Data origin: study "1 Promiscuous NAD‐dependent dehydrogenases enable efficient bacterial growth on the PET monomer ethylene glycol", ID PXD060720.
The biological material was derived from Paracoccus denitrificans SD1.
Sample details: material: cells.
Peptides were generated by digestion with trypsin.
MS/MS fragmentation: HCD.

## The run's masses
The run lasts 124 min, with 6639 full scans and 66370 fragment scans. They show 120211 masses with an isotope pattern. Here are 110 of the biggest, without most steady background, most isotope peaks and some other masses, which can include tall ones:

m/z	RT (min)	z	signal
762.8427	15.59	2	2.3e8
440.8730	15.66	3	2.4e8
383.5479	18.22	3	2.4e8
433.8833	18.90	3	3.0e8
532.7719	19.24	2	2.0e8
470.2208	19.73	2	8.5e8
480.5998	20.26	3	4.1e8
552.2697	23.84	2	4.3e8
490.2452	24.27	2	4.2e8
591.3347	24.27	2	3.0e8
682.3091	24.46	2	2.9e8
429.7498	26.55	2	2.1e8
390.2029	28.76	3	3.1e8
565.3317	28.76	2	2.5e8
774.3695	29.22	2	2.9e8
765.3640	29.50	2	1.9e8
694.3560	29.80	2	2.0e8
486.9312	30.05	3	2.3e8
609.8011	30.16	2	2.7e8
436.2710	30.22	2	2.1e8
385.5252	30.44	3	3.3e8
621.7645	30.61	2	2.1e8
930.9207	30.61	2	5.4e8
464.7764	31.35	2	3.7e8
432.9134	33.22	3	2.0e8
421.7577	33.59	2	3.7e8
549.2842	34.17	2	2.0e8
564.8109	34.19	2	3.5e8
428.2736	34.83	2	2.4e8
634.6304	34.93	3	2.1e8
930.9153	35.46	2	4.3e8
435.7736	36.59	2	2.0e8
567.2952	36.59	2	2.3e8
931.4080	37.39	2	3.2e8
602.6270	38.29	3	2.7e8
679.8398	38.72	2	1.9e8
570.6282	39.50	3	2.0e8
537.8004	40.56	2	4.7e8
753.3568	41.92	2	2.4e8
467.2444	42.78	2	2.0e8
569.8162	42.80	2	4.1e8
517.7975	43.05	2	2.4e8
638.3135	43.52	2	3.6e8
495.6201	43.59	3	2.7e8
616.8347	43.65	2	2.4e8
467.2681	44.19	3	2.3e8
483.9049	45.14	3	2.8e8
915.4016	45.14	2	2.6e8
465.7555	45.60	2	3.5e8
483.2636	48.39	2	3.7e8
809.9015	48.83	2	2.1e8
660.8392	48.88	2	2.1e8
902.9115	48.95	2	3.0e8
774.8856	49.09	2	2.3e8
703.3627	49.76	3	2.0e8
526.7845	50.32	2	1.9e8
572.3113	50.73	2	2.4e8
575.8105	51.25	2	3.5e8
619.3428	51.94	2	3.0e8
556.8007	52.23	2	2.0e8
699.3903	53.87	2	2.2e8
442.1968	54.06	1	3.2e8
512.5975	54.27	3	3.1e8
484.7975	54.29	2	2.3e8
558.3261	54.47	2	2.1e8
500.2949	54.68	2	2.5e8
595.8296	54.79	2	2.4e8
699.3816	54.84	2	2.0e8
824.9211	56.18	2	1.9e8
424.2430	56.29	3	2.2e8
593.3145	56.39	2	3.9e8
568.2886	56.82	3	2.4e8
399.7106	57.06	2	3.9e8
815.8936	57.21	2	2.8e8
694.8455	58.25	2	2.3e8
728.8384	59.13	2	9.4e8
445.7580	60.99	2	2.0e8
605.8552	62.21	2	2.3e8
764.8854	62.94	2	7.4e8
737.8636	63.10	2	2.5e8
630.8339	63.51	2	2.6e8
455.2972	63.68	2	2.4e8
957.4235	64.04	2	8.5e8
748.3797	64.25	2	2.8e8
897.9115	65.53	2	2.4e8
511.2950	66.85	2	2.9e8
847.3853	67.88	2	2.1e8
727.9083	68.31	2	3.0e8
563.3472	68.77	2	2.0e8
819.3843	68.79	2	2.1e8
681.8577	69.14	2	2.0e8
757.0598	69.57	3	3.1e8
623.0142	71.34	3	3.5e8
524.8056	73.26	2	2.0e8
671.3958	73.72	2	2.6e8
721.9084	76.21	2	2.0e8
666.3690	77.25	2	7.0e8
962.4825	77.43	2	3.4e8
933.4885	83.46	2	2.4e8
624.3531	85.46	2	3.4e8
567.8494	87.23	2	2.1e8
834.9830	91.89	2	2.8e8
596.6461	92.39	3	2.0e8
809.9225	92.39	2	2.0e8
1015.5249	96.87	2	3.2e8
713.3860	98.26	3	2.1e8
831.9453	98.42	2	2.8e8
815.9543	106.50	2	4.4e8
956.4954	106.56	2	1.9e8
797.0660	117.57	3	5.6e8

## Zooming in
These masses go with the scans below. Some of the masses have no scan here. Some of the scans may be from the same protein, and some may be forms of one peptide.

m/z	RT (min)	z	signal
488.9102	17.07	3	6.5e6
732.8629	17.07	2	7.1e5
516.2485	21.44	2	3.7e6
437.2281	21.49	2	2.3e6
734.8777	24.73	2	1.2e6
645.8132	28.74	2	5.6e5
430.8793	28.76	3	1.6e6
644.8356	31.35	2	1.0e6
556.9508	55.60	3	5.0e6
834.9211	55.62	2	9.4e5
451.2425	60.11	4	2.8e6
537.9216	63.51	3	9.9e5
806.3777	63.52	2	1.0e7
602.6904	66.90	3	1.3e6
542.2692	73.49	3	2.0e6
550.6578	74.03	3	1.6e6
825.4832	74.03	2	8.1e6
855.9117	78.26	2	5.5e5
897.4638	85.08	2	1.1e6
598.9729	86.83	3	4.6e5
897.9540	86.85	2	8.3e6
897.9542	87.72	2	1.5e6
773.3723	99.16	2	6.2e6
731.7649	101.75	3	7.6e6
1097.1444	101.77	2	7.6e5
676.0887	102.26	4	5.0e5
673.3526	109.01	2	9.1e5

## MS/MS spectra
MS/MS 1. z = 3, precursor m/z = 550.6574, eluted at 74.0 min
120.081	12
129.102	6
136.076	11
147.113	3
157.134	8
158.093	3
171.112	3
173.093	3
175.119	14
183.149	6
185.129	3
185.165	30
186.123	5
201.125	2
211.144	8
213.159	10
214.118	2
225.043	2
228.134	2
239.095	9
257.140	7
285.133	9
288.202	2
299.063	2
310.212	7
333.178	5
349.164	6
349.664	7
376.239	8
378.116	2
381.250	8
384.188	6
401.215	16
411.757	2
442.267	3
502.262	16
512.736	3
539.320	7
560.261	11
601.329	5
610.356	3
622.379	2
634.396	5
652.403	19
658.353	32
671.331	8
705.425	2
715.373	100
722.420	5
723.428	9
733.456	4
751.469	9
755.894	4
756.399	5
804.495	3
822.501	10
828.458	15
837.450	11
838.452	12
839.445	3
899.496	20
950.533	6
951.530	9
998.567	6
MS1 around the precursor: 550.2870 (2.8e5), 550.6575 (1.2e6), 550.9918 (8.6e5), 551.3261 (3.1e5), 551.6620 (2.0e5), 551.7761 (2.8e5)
Annotated peaks: internal AI-CO = 157.134 | y1-NH3 = 158.093 | internal VA = 171.112 | internal AT = 173.093 | y1 = 175.119 | internal PL-CO = 183.149 | internal AI = 185.129 | a2 = 185.165 | internal VT = 201.125 | internal PL = 211.144 | b2 = 213.159 | internal GGV = 214.118 | internal VGA = 228.134 | internal PLV = 310.212 | internal PLVA = 381.250 | y3-NH3 = 384.188 | y3 = 401.215 | b5 = 442.267 | y4 = 502.262 | b6 = 539.320 | y5 = 601.329 | b7-H2O = 634.396 | b7 = 652.403 | y6 = 658.353 | y7 = 715.373 | b8-H2O = 733.456 | b8 = 751.469 | b9-H2O = 804.495 | y8 = 828.458 | y9 = 899.496 | y10 = 998.567
Best candidate: LVGATPLVAIGGVTPER
Estimated confidence: 0.99
Probably co-isolated: HFGFAHLDTGLLYR/3 at m/z 549.62, with b2 = 285.133 | b5 = 560.261 | y6 = 722.420 | y7 = 837.450 | y8 = 950.533

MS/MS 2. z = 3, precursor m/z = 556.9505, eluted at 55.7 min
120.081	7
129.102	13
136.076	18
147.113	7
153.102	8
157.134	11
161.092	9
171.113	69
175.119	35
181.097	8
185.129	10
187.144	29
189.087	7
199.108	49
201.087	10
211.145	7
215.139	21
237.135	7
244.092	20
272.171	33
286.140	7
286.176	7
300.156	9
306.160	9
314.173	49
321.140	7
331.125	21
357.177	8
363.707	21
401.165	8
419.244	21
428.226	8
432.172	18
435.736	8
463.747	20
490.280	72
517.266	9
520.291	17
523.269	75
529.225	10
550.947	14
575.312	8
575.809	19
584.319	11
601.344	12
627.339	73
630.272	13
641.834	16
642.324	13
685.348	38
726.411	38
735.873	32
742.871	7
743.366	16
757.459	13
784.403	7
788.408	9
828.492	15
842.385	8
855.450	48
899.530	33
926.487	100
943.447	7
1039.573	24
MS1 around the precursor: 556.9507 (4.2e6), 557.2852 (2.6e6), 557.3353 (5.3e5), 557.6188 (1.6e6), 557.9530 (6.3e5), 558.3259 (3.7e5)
Annotated peaks: internal IA-CO = 157.134 | internal TS-CO = 161.092 | a2 = 171.113 | y1 = 175.119 | b2-H2O = 181.097 | internal IA = 185.129 | internal TS = 189.087 | b2 = 199.108 | internal AE = 201.087 | internal VH = 237.135 | internal DQ = 244.092 | internal PTS = 286.140 | b3 = 300.156 | y2 = 306.160 | y5++ = 314.173 | internal SDQ = 331.125 | internal DQI = 357.177 | y6++ = 363.707 | internal PTSD = 401.165 | y3 = 419.244 | y7++ = 428.226 | internal TSDQ = 432.172 | y8++ = 463.747 | y4 = 490.280 | y9++ = 520.291 | y14+++ = 523.269 | internal PTSDQ = 529.225 | precursor-H2O+++ = 550.947 | y10-H2O++ = 575.312 | y10-NH3++ = 575.809 | y10++ = 584.319 | y5 = 627.339 | b6 = 630.272 | y11++ = 641.834 | y12++ = 685.348 | y6 = 726.411 | y13++ = 735.873 | y14++ = 784.403 | y7 = 855.450 | y8 = 926.487 | y9 = 1039.573
Best candidate: TPTSDQIAEVHALMR
Estimated confidence: 0.99

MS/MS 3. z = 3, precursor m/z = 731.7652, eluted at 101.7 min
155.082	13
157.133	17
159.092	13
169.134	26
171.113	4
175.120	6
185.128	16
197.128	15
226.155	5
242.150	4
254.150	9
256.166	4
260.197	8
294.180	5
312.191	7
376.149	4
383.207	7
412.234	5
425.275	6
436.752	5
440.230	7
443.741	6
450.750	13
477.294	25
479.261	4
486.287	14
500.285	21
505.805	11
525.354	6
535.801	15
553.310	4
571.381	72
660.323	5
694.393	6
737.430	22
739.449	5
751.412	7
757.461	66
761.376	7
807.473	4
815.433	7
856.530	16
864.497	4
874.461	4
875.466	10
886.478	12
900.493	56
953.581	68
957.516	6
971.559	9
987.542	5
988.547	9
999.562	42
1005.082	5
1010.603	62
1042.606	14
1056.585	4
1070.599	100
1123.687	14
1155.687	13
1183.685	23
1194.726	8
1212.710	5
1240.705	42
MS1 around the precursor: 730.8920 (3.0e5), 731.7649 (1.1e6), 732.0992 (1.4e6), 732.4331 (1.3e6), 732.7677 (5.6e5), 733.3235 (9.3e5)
Annotated peaks: internal GP = 155.082 | a2 = 157.133 | immonium W = 159.092 | internal PV-CO = 169.134 | internal VA = 171.113 | b2 = 185.128 | internal PV = 197.128 | internal ALG = 242.150 | internal GPV = 254.150 | b3 = 256.166 | y2 = 260.197 | internal PTI-H2O = 294.180 | internal PTI = 312.191 | internal PDY = 376.149 | internal PVW = 383.207 | internal PTIL = 425.275 | internal GPVW = 440.230 | b8++ = 450.750 | y8++ = 477.294 | b9++ = 500.285 | y9++ = 505.805 | b5 = 525.354 | b10++ = 535.801 | y5 = 571.381 | internal PVWPTI = 694.393 | b7 = 737.430 | y6-H2O = 739.449 | y6 = 757.461 | y7 = 856.530 | b8 = 900.493 | y8 = 953.581 | b9 = 999.562 | y18++ = 1005.082 | y9 = 1010.603 | a10 = 1042.606 | b10 = 1070.599 | y10 = 1123.687 | a11 = 1155.687 | b11 = 1183.685 | y11 = 1194.726 | a12 = 1212.710 | b12 = 1240.705
Best candidate: ALALRPDYVALGPVWPTILK
Estimated confidence: 0.99

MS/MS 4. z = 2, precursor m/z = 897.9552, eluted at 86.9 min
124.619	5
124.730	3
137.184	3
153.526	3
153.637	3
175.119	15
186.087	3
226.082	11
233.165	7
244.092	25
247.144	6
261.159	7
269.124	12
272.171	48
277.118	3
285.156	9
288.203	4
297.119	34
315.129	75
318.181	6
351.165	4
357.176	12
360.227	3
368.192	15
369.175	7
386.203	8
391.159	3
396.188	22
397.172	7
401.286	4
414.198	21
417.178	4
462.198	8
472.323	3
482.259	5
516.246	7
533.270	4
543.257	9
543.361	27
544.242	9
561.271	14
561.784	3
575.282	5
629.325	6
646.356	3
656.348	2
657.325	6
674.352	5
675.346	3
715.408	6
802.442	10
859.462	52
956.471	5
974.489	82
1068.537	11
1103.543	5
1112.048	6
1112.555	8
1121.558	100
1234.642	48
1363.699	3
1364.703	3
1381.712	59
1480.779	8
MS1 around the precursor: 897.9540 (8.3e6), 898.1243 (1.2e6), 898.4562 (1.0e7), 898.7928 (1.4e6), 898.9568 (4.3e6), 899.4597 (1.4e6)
Annotated peaks: y1 = 175.119 | internal NA = 186.087 | b2-H2O = 226.082 | internal FL-CO = 233.165 | b2 = 244.092 | internal VF = 247.144 | internal FL = 261.159 | internal NAV = 285.156 | y2 = 288.203 | b3-H2O = 297.119 | b3 = 315.129 | internal AVF = 318.181 | internal VFL = 360.227 | a4 = 386.203 | b4-H2O = 396.188 | b4-NH3 = 397.172 | y3 = 401.286 | b4 = 414.198 | y4 = 472.323 | a5 = 533.270 | b5-H2O = 543.257 | y5 = 543.361 | b5-NH3 = 544.242 | b5 = 561.271 | a6 = 646.356 | b6-NH3 = 657.325 | b6 = 674.352 | y7 = 715.408 | y8 = 802.442 | y9 = 859.462 | y10-H2O = 956.471 | y10 = 974.489 | y11-H2O = 1103.543 | y11 = 1121.558 | y12 = 1234.642 | y13-H2O = 1363.699 | y13-H2O isotope = 1364.703 | y13 = 1381.712 | y14 = 1480.779
Best candidate: ENAVFLFN(+0.98)GSGDAALIR
Estimated confidence: 0.99

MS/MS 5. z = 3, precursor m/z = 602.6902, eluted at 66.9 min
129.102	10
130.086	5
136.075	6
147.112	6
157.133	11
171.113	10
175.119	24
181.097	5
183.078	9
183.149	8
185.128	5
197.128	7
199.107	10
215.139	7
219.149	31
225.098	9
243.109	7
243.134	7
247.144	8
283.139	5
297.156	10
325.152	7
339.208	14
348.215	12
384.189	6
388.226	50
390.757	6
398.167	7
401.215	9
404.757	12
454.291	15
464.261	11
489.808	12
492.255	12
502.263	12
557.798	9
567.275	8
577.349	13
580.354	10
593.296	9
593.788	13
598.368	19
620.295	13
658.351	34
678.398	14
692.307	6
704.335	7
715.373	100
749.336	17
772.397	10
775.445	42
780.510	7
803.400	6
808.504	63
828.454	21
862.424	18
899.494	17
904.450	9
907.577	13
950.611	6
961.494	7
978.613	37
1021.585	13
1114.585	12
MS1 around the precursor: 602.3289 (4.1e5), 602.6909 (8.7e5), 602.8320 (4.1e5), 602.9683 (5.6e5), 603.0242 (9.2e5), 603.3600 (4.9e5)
Compared with scan 1, this peptide measures about 156.10 Da heavier. The peaks in common include scan 1's y1, y3, y4, y6, y7, y8 and y9. Moved by the same mass: scan 1's b5 to 598.368 (b6 here), b7 to 808.504 (b8 here), b8 to 907.577 (b9 here).
Annotated peaks: internal AI-CO = 157.133 | internal VA = 171.113 | y1 = 175.119 | internal TP-H2O = 181.097 | internal AI = 185.128 | internal TP = 199.107 | b7-H2O++ = 339.208 | b7++ = 348.215 | y3-NH3 = 384.189 | y3 = 401.215 | b8++ = 404.757 | b9++ = 454.291 | b10++ = 489.808 | y4 = 502.263 | b6-H2O = 580.354 | b6 = 598.368 | y6 = 658.351 | b7-NH3 = 678.398 | y7 = 715.373 | a8 = 780.510 | b8 = 808.504 | y8 = 828.454 | y9 = 899.494 | b9 = 907.577 | a10 = 950.611 | b10 = 978.613
Best candidate: RLVGATPLVAIGGVTPER
Estimated confidence: 0.99
Probably co-isolated: QNVLEQMWR/2 at m/z 602.30, with b2 = 243.109 | y4 = 620.295 | y5 = 749.336 | y6 = 862.424 | y7 = 961.494

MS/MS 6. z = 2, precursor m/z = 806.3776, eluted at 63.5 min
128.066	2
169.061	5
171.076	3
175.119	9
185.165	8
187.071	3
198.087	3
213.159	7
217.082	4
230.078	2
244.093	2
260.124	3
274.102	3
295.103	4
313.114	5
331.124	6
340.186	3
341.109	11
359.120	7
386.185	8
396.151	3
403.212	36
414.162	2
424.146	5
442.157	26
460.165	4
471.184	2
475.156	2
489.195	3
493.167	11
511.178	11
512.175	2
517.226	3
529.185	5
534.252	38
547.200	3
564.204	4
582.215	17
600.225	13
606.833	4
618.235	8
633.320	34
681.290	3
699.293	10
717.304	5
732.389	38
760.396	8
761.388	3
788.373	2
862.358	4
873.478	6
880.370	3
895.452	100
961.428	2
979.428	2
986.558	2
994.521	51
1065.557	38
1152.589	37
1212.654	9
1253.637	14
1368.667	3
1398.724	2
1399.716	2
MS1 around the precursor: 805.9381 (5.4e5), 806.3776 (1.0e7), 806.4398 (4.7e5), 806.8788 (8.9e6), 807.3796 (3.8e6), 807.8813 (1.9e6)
Annotated peaks: b2-H2O = 169.061 | y1 = 175.119 | b2 = 187.071 | internal DT = 217.082 | internal GGD = 230.078 | b3 = 244.093 | internal TSA = 260.124 | internal GDT = 274.102 | a4 = 331.124 | b4-H2O = 341.109 | b4 = 359.120 | y3-NH3 = 386.185 | y3 = 403.212 | b5-H2O = 442.157 | b5 = 460.165 | y4-NH3 = 517.226 | b6-H2O = 529.185 | y4 = 534.252 | b6 = 547.200 | b7-H2O = 600.225 | b7 = 618.235 | y5 = 633.320 | b8-H2O = 699.293 | b8 = 717.304 | y6 = 732.389 | b9-H2O = 862.358 | b9 = 880.370 | y7 = 895.452 | b10-H2O = 961.428 | b10 = 979.428 | y8 = 994.521 | y9 = 1065.557 | y10 = 1152.589 | y11 = 1253.637 | y12 = 1368.667
Best candidate: EGGDTSAVYVVMPMR
Estimated confidence: 0.99

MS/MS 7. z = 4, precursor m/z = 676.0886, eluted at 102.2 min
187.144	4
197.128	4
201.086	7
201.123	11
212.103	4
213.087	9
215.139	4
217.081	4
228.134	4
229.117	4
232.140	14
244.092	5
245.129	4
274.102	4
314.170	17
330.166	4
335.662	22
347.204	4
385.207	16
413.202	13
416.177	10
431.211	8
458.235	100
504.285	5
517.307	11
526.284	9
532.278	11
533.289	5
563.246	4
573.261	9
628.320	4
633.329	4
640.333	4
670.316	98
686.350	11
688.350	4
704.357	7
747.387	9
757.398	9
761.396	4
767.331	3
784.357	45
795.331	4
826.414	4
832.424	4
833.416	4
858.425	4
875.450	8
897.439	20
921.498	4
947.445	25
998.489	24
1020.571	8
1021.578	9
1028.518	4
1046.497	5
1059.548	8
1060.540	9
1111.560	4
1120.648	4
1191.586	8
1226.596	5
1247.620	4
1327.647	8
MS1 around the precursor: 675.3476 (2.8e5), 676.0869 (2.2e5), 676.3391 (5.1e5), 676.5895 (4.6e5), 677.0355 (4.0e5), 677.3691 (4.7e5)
Annotated peaks: internal IT-CO = 187.144 | internal IT-H2O = 197.128 | internal EA = 201.086 | internal VT = 201.123 | internal NP = 212.103 | internal PD = 213.087 | internal IT = 215.139 | internal TD = 217.081 | internal LN = 228.134 | internal DI = 229.117 | y2 = 232.140 | internal GAD = 244.092 | b3 = 314.170 | internal TDI = 330.166 | y6++ = 335.662 | b4 = 385.207 | internal TDIT = 431.211 | y4 = 458.235 | b5 = 532.278 | y5 = 573.261 | b6 = 633.329 | y6 = 670.316 | b7-H2O = 686.350 | b7 = 704.357 | y7-NH3 = 767.331 | y7 = 784.357 | b9 = 832.424 | y8 = 897.439 | b10 = 947.445 | y9 = 998.489 | y10 = 1111.560 | y11 = 1226.596 | y12 = 1327.647
Best candidate: ALEAFTAGADVASAVTDITLNPDPEGR
Estimated confidence: 0.99

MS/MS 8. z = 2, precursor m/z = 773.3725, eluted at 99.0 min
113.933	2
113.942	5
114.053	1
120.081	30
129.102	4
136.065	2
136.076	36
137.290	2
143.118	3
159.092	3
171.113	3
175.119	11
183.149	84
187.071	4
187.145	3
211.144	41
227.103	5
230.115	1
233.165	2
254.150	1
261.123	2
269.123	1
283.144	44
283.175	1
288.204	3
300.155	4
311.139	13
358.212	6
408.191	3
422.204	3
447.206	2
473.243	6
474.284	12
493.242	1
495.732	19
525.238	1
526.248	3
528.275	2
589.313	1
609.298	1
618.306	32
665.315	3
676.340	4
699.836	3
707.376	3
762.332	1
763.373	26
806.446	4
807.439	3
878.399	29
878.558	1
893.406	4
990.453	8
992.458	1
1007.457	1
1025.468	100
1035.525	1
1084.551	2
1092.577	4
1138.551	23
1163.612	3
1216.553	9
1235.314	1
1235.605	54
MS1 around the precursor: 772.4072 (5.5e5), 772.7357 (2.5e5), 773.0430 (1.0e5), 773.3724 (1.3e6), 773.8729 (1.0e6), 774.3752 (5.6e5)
Annotated peaks: immonium F = 120.081 | immonium Y = 136.076 | immonium W = 159.092 | y1 = 175.119 | internal PI-CO = 183.149 | internal PI = 211.144 | internal YP = 261.123 | a2 = 283.144 | y2 = 288.204 | b2 = 311.139 | internal PIF = 358.212 | b3 = 408.191 | internal PIFD = 473.243 | y3 = 474.284 | y4 = 589.313 | y10-H2O++ = 609.298 | y10++ = 618.306 | y5 = 676.340 | y11++ = 699.836 | y6 = 763.373 | y7 = 878.399 | y8-H2O = 1007.457 | y8 = 1025.468 | y9 = 1138.551 | y10 = 1235.605
Best candidate: FYPIFDSSDWLR
Estimated confidence: 0.99

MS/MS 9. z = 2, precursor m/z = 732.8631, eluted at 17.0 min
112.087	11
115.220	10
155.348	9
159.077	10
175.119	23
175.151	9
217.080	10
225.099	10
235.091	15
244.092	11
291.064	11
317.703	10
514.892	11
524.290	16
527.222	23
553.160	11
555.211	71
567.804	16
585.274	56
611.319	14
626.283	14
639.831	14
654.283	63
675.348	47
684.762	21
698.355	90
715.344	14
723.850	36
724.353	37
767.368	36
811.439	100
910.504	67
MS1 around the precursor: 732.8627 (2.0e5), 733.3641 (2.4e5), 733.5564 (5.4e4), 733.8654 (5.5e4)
Annotated peaks: immonium R-NH3 = 112.087 | a2 = 159.077 | y1 = 175.119 | internal SE = 217.080 | internal SH = 225.099 | b3 = 244.092 | y9++ = 524.290 | a6 = 527.222 | b6 = 555.211 | y10++ = 567.804 | y5 = 585.274 | y11++ = 611.319 | y12++ = 639.831 | b7 = 654.283 | y13++ = 675.348 | y6 = 698.355 | precursor-H2O++ = 723.850 | precursor-NH3++ = 724.353 | b8 = 767.368 | y7 = 811.439 | y8 = 910.504
Best candidate: DAGSSHVILGHSER
Estimated confidence: 0.99

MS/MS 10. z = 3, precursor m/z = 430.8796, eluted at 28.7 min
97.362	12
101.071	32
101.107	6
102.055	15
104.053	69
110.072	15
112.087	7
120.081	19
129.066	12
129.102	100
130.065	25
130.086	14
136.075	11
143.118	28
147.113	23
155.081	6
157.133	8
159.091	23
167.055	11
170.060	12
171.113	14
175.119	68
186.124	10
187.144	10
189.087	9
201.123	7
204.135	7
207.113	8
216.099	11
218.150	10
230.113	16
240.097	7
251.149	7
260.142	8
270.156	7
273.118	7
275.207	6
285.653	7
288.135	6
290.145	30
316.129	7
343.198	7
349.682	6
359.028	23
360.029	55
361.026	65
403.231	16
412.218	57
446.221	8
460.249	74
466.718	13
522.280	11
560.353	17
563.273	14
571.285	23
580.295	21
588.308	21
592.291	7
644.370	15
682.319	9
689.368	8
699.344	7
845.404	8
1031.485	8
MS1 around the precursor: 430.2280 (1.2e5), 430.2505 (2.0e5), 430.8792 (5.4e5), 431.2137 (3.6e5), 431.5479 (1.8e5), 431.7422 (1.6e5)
Annotated peaks: immonium Q = 101.071 | immonium K = 101.107 | immonium E = 102.055 | immonium M = 104.053 | immonium R-NH3 = 112.087 | immonium W = 159.091 | y1 = 175.119 | b2 = 260.142 | y2-NH3 = 273.118 | y5-H2O++ = 285.653 | b4++ = 288.135 | y2 = 290.145 | y6-H2O++ = 349.682 | y3 = 403.231 | b3 = 446.221 | y4 = 460.249 | y5-NH3 = 571.285 | y9++ = 580.295 | y5 = 588.308 | y6-NH3 = 699.344 | y7 = 845.404 | y8 = 1031.485
Best candidate: MKWEQQGLDR
Estimated confidence: 0.99

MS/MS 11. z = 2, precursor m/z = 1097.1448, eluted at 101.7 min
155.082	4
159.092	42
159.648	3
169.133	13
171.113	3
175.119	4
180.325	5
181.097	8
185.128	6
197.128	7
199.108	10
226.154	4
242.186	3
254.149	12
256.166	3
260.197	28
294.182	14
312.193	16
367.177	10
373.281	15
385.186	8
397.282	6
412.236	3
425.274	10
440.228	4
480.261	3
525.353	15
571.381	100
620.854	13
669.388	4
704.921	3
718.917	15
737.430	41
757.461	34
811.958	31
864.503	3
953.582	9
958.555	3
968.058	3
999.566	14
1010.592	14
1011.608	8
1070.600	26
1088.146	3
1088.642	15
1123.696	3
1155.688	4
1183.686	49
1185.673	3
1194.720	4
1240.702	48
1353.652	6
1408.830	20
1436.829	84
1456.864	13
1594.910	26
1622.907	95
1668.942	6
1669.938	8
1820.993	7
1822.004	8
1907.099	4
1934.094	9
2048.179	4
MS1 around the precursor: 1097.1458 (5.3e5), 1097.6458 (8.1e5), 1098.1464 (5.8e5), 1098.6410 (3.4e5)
The same neutral mass as scan 3, at another charge and at about the same time. Shared peaks include that scan's b11, b12, y2, y5, y6, y8, y10 and y11.
Annotated peaks: internal GP = 155.082 | immonium W = 159.092 | internal PV-CO = 169.133 | internal VA = 171.113 | internal PT-H2O = 181.097 | b2 = 185.128 | internal PV = 197.128 | internal PT = 199.108 | y2-H2O = 242.186 | internal GPV = 254.149 | b3 = 256.166 | y2 = 260.197 | internal PTI-H2O = 294.182 | internal PTI = 312.193 | internal WPT-H2O = 367.177 | y3 = 373.281 | internal WPT = 385.186 | internal PTIL = 425.274 | internal GPVW = 440.228 | internal PVWP = 480.261 | b5 = 525.353 | y5 = 571.381 | b12++ = 620.854 | b13++ = 669.388 | b14++ = 718.917 | b7 = 737.430 | y6 = 757.461 | b15++ = 811.958 | y8 = 953.582 | b9 = 999.566 | b10 = 1070.600 | precursor-H2O++ = 1088.146 | y10 = 1123.696 | a11 = 1155.688 | b11 = 1183.686 | y11 = 1194.720 | b12 = 1240.702 | a14 = 1408.830 | b14 = 1436.829 | y13 = 1456.864 | a15 = 1594.910 | b15 = 1622.907 | y15 = 1668.942 | y15 isotope = 1669.938 | b17 = 1820.993 | b17 isotope = 1822.004 | b18 = 1934.094
Best candidate: ALALRPDYVALGPVWPTILK
Estimated confidence: 0.99

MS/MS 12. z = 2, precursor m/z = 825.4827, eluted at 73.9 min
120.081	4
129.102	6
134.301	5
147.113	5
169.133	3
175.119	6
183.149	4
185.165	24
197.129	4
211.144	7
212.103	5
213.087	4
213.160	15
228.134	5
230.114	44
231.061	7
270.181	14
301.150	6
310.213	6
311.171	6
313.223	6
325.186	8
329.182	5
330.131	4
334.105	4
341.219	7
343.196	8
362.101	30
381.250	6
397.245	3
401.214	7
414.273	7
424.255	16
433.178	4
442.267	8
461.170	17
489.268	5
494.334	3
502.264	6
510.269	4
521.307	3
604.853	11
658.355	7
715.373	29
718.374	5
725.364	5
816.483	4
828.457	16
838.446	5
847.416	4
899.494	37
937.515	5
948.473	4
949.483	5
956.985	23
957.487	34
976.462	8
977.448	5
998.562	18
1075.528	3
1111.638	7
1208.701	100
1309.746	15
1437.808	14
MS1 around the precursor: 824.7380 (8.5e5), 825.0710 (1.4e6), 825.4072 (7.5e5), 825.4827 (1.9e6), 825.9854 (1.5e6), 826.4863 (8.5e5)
The same neutral mass as scan 1, in a different charge state and at about the same time. Shared peaks include that scan's y1, y3, y4, y6, y7, y8, y9 and y10.
Annotated peaks: y1 = 175.119 | internal PL-CO = 183.149 | a2 = 185.165 | internal PL = 211.144 | internal GAT-H2O = 212.103 | b2 = 213.160 | internal VGA = 228.134 | internal GAT = 230.114 | b3 = 270.181 | internal PLV = 310.213 | a4 = 313.223 | internal VGAT = 329.182 | b4 = 341.219 | internal PLVA = 381.250 | y3 = 401.214 | a5 = 414.273 | b5-H2O = 424.255 | b5 = 442.267 | internal PLVAI = 494.334 | y4 = 502.264 | b6-H2O = 521.307 | y12++ = 604.853 | y6 = 658.355 | y7 = 715.373 | precursor-H2O++ = 816.483 | y8 = 828.457 | y9 = 899.494 | y10 = 998.562 | y11 = 1111.638 | y12 = 1208.701 | y13 = 1309.746 | y15 = 1437.808
Best candidate: LVGATPLVAIGGVTPER
Estimated confidence: 0.99
Probably co-isolated: DDMVVPPTKWDLVEETQDQVK/3 at m/z 824.74, with y1 = 147.113 | b2 = 231.061 | b3 = 362.101 | b4 = 461.170 | y4 = 489.268 | y6 = 718.374 | y7 = 847.416 | y8 = 976.462 | y9 = 1075.528

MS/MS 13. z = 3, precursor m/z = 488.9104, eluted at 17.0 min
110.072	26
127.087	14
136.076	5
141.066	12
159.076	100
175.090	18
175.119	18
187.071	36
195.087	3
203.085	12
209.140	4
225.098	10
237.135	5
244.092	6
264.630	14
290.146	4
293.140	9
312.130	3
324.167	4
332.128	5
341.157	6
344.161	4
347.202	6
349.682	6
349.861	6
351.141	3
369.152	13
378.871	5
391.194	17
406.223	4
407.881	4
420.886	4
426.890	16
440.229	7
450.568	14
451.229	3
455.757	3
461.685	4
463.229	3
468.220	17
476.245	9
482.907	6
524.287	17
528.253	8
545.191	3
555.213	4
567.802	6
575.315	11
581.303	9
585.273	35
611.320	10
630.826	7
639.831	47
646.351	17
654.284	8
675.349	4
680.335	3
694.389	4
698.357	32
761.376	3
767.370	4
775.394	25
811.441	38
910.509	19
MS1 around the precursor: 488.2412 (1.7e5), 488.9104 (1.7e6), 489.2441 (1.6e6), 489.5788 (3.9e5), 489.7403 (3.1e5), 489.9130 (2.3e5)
The same neutral mass as scan 9, in a different charge state and at about the same time. The peaks in common include that scan's y6, y7, y8, y9++, y10++, y11++, y12++ and y13++.
Annotated peaks: immonium H = 110.072 | a2 = 159.076 | y1 = 175.119 | b2 = 187.071 | internal GH = 195.087 | internal HV-CO = 209.140 | internal SH = 225.098 | internal HV = 237.135 | b3 = 244.092 | y4++ = 264.630 | y5++ = 293.140 | internal SSH = 312.130 | internal SHV = 324.167 | y6++ = 349.682 | internal GSSH = 369.152 | y3 = 391.194 | y7++ = 406.223 | y11+++ = 407.881 | y12+++ = 426.890 | y13+++ = 450.568 | y8++ = 455.757 | precursor-H2O+++ = 482.907 | y9++ = 524.287 | y4 = 528.253 | b6 = 555.213 | y10++ = 567.802 | y5 = 585.273 | y11++ = 611.320 | y12-H2O++ = 630.826 | y12++ = 639.831 | b7 = 654.284 | y13++ = 675.349 | y6 = 698.357 | b8 = 767.370 | y7 = 811.441 | y8 = 910.509
Best candidate: DAGSSHVILGHSER
Estimated confidence: 0.99
Probably co-isolated: AMEAVETAR/2 at m/z 489.24, with b2 = 203.085 | b3 = 332.128 | y3 = 347.202 | y4 = 476.245 | y5 = 575.315 | y6 = 646.351 | y7 = 775.394

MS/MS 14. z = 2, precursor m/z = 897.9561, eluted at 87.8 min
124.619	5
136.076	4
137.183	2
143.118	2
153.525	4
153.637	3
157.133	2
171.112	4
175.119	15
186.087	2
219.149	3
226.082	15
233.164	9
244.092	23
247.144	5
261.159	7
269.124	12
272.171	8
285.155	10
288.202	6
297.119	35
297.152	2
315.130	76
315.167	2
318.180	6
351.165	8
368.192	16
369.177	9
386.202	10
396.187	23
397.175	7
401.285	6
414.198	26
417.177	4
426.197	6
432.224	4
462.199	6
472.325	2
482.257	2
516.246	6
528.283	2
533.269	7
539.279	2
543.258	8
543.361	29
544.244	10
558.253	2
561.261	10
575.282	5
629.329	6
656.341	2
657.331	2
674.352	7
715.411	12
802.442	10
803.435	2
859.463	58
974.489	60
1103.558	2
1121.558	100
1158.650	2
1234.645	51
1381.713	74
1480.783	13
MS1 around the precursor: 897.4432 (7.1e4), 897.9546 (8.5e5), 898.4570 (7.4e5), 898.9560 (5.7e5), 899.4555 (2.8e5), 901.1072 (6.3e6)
The same precursor as scan 4. Shared peaks include scan 4's y7, y8, y9, y10, y11, y12, y13 and y14.
Annotated peaks: internal AV-CO = 143.118 | internal AV = 171.112 | y1 = 175.119 | internal NA = 186.087 | internal VF-CO = 219.149 | b2-H2O = 226.082 | internal FL-CO = 233.164 | b2 = 244.092 | internal VF = 247.144 | internal FL = 261.159 | internal NAV = 285.155 | y2 = 288.202 | b3-H2O = 297.119 | b3 = 315.130 | internal AVF = 318.180 | a4 = 386.202 | b4-H2O = 396.187 | b4-NH3 = 397.175 | y3 = 401.285 | b4 = 414.198 | internal NAVF = 432.224 | y4 = 472.325 | a5 = 533.269 | b5-H2O = 543.258 | y5 = 543.361 | b5-NH3 = 544.244 | b5 = 561.261 | b6-H2O = 656.341 | b6-NH3 = 657.331 | b6 = 674.352 | y7 = 715.411 | y8 = 802.442 | y9 = 859.463 | y10 = 974.489 | y11-H2O = 1103.558 | y11 = 1121.558 | y12 = 1234.645 | y13 = 1381.713 | y14 = 1480.783
Best candidate: ENAVFLFN(+0.98)GSGDAALIR
Estimated confidence: 0.99

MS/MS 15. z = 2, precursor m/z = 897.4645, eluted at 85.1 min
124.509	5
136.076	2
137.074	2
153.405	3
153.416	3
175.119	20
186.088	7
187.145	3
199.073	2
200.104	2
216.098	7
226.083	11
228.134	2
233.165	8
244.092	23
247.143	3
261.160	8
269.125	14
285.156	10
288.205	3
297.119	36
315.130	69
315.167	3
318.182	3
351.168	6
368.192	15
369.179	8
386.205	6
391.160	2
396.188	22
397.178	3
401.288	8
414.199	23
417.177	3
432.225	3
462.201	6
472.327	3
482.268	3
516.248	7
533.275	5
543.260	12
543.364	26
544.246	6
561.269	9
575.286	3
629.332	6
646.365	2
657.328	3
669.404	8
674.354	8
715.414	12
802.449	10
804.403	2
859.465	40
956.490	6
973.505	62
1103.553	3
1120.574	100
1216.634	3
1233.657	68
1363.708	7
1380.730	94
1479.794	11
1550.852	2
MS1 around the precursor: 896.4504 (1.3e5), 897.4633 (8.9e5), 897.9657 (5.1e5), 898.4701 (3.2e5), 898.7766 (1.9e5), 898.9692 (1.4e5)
Relative to scan 4, this peptide measures about 0.98 Da lighter. The peaks in common include that scan's y1, y2, y3, y4, y5, y7, y8 and y9. Moved by the same mass: that scan's y10 to 973.505, y11 to 1120.574, y12 to 1233.657, y13 to 1380.730, y14 to 1479.794.
Annotated peaks: y1 = 175.119 | internal NA = 186.088 | a2 = 216.098 | b2-H2O = 226.083 | internal FL-CO = 233.165 | b2 = 244.092 | internal VF = 247.143 | internal FL = 261.160 | internal NAV = 285.156 | y2 = 288.205 | b3-H2O = 297.119 | b3 = 315.130 | internal AVF = 318.182 | a4 = 386.205 | b4-H2O = 396.188 | b4-NH3 = 397.178 | y3 = 401.288 | b4 = 414.199 | internal NAVF = 432.225 | y4 = 472.327 | a5 = 533.275 | b5-H2O = 543.260 | y5 = 543.364 | b5-NH3 = 544.246 | b5 = 561.269 | b6-NH3 = 657.328 | b6 = 674.354 | y7 = 715.414 | y8 = 802.449 | b7-NH3 = 804.403 | y9 = 859.465 | y10-NH3 = 956.490 | y10 = 973.505 | y11-NH3 = 1103.553 | y11 = 1120.574 | y12-NH3 = 1216.634 | y12 = 1233.657 | y13-NH3 = 1363.708 | y13 = 1380.730 | y14 = 1479.794 | y15 = 1550.852
Best candidate: ENAVFLFNGSGDAALIR
Estimated confidence: 0.99

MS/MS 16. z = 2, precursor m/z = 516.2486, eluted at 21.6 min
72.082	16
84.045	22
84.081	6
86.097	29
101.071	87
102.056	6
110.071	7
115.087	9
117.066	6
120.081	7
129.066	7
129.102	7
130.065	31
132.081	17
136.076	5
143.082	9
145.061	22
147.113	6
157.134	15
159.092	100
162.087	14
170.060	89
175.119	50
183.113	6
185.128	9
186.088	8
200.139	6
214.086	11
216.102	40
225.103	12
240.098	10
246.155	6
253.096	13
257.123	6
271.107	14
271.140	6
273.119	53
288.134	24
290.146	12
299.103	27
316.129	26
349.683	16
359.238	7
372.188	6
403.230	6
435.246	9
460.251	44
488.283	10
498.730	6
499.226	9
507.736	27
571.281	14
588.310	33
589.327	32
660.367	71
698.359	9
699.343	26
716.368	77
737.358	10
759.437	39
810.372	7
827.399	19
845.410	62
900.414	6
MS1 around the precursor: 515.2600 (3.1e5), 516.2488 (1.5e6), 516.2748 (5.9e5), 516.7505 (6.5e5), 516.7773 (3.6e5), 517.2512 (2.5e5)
Relative to scan 10, this peptide measures about 259.13 Da lighter. Shared peaks include that scan's y1, y2, y3, y4, y5 and y7.
Annotated peaks: immonium E-H2O = 84.045 | immonium L/I = 86.097 | immonium Q = 101.071 | immonium E = 102.056 | immonium W = 159.092 | y1 = 175.119 | internal QG = 186.088 | internal QQ = 257.123 | y2-NH3 = 273.119 | a2 = 288.134 | y2 = 290.146 | b2 = 316.129 | y6-H2O++ = 349.683 | y3 = 403.230 | y4 = 460.251 | precursor-NH3++ = 507.736 | y5-NH3 = 571.281 | y5 = 588.310 | y6-H2O = 698.359 | y6-NH3 = 699.343 | y6 = 716.368 | y7-H2O = 827.399 | y7 = 845.410
Best candidate: WEQQGLDR
Estimated confidence: 0.99

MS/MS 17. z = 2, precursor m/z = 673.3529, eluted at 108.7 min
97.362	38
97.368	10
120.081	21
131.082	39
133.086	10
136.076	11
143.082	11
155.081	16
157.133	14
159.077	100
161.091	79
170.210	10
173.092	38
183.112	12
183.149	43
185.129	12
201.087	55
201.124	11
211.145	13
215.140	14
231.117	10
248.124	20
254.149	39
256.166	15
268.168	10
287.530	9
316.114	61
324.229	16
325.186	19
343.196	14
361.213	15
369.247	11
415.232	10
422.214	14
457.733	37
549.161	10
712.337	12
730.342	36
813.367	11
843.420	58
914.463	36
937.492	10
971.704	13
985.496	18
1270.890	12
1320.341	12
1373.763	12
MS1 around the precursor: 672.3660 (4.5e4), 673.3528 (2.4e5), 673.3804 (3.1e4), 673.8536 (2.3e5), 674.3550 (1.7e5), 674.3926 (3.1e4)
Annotated peaks: immonium F = 120.081 | internal SA-CO = 131.082 | y2-H2O = 143.082 | internal GP = 155.081 | internal IA-CO = 157.133 | internal SA = 159.077 | y2 = 161.091 | a2 = 173.092 | internal LS-H2O = 183.112 | internal PI-CO = 183.149 | internal IA = 185.129 | b2 = 201.087 | internal LS = 201.124 | internal PI = 211.145 | y3 = 248.124 | internal IAA = 256.166 | internal GPI = 268.168 | b3 = 316.114 | internal PII = 324.229 | y4-H2O = 343.196 | y4 = 361.213 | internal IIAA = 369.247 | internal FGPI = 415.232 | b7-H2O = 712.337 | b7 = 730.342 | b8 = 843.420 | b9 = 914.463 | b10 = 985.496
Best candidate: AEDFGPIIAALSAA
Estimated confidence: 0.99

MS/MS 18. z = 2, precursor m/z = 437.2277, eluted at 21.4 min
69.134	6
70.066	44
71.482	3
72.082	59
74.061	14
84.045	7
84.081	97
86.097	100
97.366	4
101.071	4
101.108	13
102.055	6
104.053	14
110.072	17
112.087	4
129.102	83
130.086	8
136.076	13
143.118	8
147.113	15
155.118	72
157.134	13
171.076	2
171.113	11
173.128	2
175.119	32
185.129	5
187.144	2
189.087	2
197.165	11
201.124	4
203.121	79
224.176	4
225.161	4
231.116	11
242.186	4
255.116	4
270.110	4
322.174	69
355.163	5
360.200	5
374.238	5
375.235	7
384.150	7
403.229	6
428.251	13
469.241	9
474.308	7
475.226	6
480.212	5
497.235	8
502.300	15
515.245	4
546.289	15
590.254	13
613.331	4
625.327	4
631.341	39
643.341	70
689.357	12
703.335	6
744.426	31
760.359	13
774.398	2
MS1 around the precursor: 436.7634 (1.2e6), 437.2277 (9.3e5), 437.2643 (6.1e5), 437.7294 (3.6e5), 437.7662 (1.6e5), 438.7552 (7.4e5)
Annotated peaks: immonium L/I = 86.097 | immonium R-NH3 = 112.087 | a2 = 143.118 | b2 = 171.113 | y1 = 175.119 | y3 = 360.200 | y4 = 475.226 | y5 = 590.254 | y6 = 703.335 | y7 = 760.359
Best candidate: LGLDDNAR
Estimated confidence: 0.90
Probably co-isolated: KLEVIDR/2 at m/z 436.76, with b2 = 242.186 | y3 = 403.229 | y4 = 502.300 | y5 = 631.341 | y6 = 744.426

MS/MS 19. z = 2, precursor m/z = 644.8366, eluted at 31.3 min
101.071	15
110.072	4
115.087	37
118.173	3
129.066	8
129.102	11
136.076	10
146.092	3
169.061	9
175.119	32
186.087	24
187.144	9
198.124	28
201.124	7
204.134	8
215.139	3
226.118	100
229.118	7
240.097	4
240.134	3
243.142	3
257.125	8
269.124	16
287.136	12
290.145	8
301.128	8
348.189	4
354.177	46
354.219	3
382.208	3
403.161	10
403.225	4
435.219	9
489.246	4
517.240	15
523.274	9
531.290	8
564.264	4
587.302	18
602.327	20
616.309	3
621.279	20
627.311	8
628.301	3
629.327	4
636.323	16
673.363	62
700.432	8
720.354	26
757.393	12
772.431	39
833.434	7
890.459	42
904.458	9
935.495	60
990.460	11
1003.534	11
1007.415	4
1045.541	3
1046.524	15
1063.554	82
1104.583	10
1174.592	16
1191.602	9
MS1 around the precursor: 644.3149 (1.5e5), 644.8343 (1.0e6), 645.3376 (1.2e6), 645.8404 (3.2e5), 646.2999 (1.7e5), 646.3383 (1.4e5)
Annotated peaks: immonium Q = 101.071 | immonium Y = 136.076 | y1 = 175.119 | a2 = 198.124 | internal LD-CO = 201.124 | b2 = 226.118 | internal LD = 229.118 | internal QQ = 257.125 | y2 = 290.145 | b3 = 354.177 | y3 = 403.225 | a4 = 489.246 | b4 = 517.240 | y9-H2O++ = 523.274 | y4 = 531.290 | y10-H2O++ = 587.302 | y5 = 602.327 | b5 = 616.309 | precursor-NH3++ = 636.323 | y6 = 673.363 | y7 = 772.431 | y8 = 935.495 | y9-H2O = 1045.541 | y9-NH3 = 1046.524 | y9 = 1063.554 | y10-NH3 = 1174.592 | y10 = 1191.602
Best candidate: PQQYVAAQLDR
Estimated confidence: 0.99

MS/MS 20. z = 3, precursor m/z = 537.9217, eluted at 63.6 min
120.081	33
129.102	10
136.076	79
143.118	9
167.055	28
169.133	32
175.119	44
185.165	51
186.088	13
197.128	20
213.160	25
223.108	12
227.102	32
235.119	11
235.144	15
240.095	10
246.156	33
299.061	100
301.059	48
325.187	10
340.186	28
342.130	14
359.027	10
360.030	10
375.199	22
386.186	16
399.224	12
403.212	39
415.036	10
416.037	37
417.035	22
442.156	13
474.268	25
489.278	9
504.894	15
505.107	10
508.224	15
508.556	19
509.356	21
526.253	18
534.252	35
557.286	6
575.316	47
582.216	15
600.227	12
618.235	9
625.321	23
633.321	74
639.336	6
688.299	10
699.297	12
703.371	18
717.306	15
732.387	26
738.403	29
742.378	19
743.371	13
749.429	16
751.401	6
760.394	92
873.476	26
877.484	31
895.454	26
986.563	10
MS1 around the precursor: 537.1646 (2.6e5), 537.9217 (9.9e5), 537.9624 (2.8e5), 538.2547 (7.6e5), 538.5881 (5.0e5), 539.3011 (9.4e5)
Same neutral mass as scan 6, at another charge and at about the same time. Recurring here: that scan's b7, b8, y1, y3, y4, y5, y6 and y7.
Annotated peaks: immonium Y = 136.076 | y1 = 175.119 | y3-NH3 = 386.186 | y3 = 403.212 | b5-H2O = 442.156 | y4 = 534.252 | b7-H2O = 600.227 | b7 = 618.235 | y5 = 633.321 | b8-H2O = 699.297 | b8 = 717.306 | y6 = 732.387 | y7 = 895.454
Best candidate: EGGDTSAVYVVMPMR
Estimated confidence: 0.99

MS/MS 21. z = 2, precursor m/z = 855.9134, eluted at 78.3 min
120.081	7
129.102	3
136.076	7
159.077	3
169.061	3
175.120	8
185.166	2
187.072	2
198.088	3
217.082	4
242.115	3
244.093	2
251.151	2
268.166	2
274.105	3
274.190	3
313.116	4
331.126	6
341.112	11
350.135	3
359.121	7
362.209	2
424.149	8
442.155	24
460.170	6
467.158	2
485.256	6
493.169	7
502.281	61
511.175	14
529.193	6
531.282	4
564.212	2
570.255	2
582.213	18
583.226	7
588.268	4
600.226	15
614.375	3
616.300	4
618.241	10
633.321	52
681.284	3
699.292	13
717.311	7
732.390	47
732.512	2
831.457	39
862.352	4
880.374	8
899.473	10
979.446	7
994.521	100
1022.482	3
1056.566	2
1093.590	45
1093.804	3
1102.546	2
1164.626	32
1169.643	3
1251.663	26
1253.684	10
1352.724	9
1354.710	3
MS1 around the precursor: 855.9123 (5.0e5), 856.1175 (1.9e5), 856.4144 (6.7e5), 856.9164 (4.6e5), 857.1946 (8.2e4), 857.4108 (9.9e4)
Relative to scan 20, this peptide measures about 99.07 Da heavier. Recurring here: that scan's b7 and b8. Shifted by that mass: scan 20's y1 to 274.190 (y2 here), y3 to 502.281 (y4 here), y4 to 633.321 (y5 here), y5 to 732.390 (y6 here), y6 to 831.457 (y7 here).
Annotated peaks: immonium Y = 136.076 | a2 = 159.077 | b2-H2O = 169.061 | b2 = 187.072 | internal DT = 217.082 | b3 = 244.093 | internal GDT = 274.105 | y2 = 274.190 | a4 = 331.126 | b4-H2O = 341.112 | b4 = 359.121 | internal VYV = 362.209 | b5-H2O = 442.155 | b5 = 460.170 | y4-NH3 = 485.256 | y4 = 502.281 | b6-H2O = 529.193 | b7-H2O = 600.226 | y5-NH3 = 616.300 | b7 = 618.241 | y5 = 633.321 | b8-H2O = 699.292 | b8 = 717.311 | y6 = 732.390 | y7 = 831.457 | b9-H2O = 862.352 | b9 = 880.374 | b10 = 979.446 | y8 = 994.521 | y9 = 1093.590 | y10 = 1164.626 | y11 = 1251.663 | y12 = 1352.724
Best candidate: EGGDTSAVYVVMPMRV
Estimated confidence: 0.99

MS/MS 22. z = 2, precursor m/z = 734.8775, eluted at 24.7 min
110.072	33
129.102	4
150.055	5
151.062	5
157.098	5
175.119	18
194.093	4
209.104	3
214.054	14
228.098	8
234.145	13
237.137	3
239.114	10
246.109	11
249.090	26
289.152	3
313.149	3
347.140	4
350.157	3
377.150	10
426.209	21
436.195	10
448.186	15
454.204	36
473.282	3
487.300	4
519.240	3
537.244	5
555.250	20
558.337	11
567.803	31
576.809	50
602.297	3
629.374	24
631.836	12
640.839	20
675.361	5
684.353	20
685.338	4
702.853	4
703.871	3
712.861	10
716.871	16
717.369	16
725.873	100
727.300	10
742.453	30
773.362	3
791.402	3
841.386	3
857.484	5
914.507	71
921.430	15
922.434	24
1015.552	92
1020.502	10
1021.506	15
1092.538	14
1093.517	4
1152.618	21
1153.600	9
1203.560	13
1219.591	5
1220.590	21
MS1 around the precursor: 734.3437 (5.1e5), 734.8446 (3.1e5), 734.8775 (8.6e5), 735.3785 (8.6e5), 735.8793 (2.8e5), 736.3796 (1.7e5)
Annotated peaks: immonium H = 110.072 | y1 = 175.119 | internal AH = 209.104 | b3-H2O = 228.098 | internal HT = 239.114 | b3 = 246.109 | a5 = 426.209 | b5-H2O = 436.195 | b5 = 454.204 | y4 = 487.300 | b6-H2O = 537.244 | b6 = 555.250 | y5 = 558.337 | y11-H2O++ = 567.803 | y11++ = 576.809 | y6 = 629.374 | y13-H2O++ = 631.836 | y13++ = 640.839 | y14++ = 684.353 | precursor-H2O++ = 725.873 | b8 = 727.300 | y7 = 742.453 | y8 = 857.484 | y9 = 914.507 | y10 = 1015.552 | y11 = 1152.618
Best candidate: TSGAHTGDIAAAQLR
Estimated confidence: 0.99
Probably co-isolated: TM(+15.99)QAVMQEEGISK/2 at m/z 734.34, with y2 = 234.145 | b2 = 249.090 | b3 = 377.150 | b4 = 448.186 | y8 = 921.430 | y9 = 1020.502 | y11 = 1219.591

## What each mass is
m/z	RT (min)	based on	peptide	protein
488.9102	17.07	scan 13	DAGSSHVILGHSER	tpiA
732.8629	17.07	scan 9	DAGSSHVILGHSER	tpiA
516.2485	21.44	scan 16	WEQQGLDR	Thiamine-phosphate diphosphorylase (A1AY11)
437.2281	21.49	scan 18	LGLDDNAR	HAD-superfamily subfamily IIA hydrolase like protein (A1B883)
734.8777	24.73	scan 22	TSGAHTGDIAAAQLR	tpiA
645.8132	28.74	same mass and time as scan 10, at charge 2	MKWEQQGLDR	Thiamine-phosphate diphosphorylase (A1AY11)
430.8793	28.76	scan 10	MKWEQQGLDR	Thiamine-phosphate diphosphorylase (A1AY11)
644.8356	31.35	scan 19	PQQYVAAQLDR	HAD-superfamily subfamily IIA hydrolase like protein (A1B883)
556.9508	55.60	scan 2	TPTSDQIAEVHALMR	tpiA
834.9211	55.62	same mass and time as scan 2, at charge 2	TPTSDQIAEVHALMR	tpiA
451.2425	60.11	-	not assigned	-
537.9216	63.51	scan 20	EGGDTSAVYVVMPMR	Beta sliding clamp (A1B5X4)
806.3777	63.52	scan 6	EGGDTSAVYVVMPMR	Beta sliding clamp (A1B5X4)
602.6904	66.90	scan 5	RLVGATPLVAIGGVTPER	Thiamine-phosphate diphosphorylase (A1AY11)
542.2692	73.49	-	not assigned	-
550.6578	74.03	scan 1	LVGATPLVAIGGVTPER	Thiamine-phosphate diphosphorylase (A1AY11)
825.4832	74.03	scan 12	LVGATPLVAIGGVTPER	Thiamine-phosphate diphosphorylase (A1AY11)
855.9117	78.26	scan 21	EGGDTSAVYVVMPMRV	Beta sliding clamp (A1B5X4)
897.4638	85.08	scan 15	ENAVFLFNGSGDAALIR	Beta sliding clamp (A1B5X4)
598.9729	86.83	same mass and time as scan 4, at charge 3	ENAVFLFN(+0.98)GSGDAALIR	Beta sliding clamp (A1B5X4)
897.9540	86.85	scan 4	ENAVFLFN(+0.98)GSGDAALIR	Beta sliding clamp (A1B5X4)
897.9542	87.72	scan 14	ENAVFLFN(+0.98)GSGDAALIR	Beta sliding clamp (A1B5X4)
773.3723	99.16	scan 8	FYPIFDSSDWLR	Thiamine-phosphate diphosphorylase (A1AY11)
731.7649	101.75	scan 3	ALALRPDYVALGPVWPTILK	Thiamine-phosphate diphosphorylase (A1AY11)
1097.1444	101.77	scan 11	ALALRPDYVALGPVWPTILK	Thiamine-phosphate diphosphorylase (A1AY11)
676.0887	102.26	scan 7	ALEAFTAGADVASAVTDITLNPDPEGR	Thiamine-phosphate diphosphorylase (A1AY11)
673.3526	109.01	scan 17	AEDFGPIIAALSAA	tpiA

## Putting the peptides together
- Scans 1, 3, 5, 7, 8, 10, 11, 12 and 16: 7 peptides of Thiamine-phosphate diphosphorylase (Pden_0038, A1AY11). These scans cover residues 6-17, 109-128, 130-139 and 145-189 of its 198 residues.
- Scans 2, 9, 13, 17 and 22: 4 peptides of Triosephosphate isomerase (tpiA, A1BA25). These scans cover residues 68-96, 173-187 and 234-247 of its 247 residues.
- Scans 4, 6, 14, 15, 20 and 21: 3 peptides of Beta sliding clamp (Pden_2834, A1B5X4). These scans cover residues 340-372 of its 372 residues.
- Scans 18 and 19: 2 peptides of HAD-superfamily subfamily IIA hydrolase like protein (Pden_3660, A1B883). These scans cover residues 59-69 and 217-224 of its 289 residues.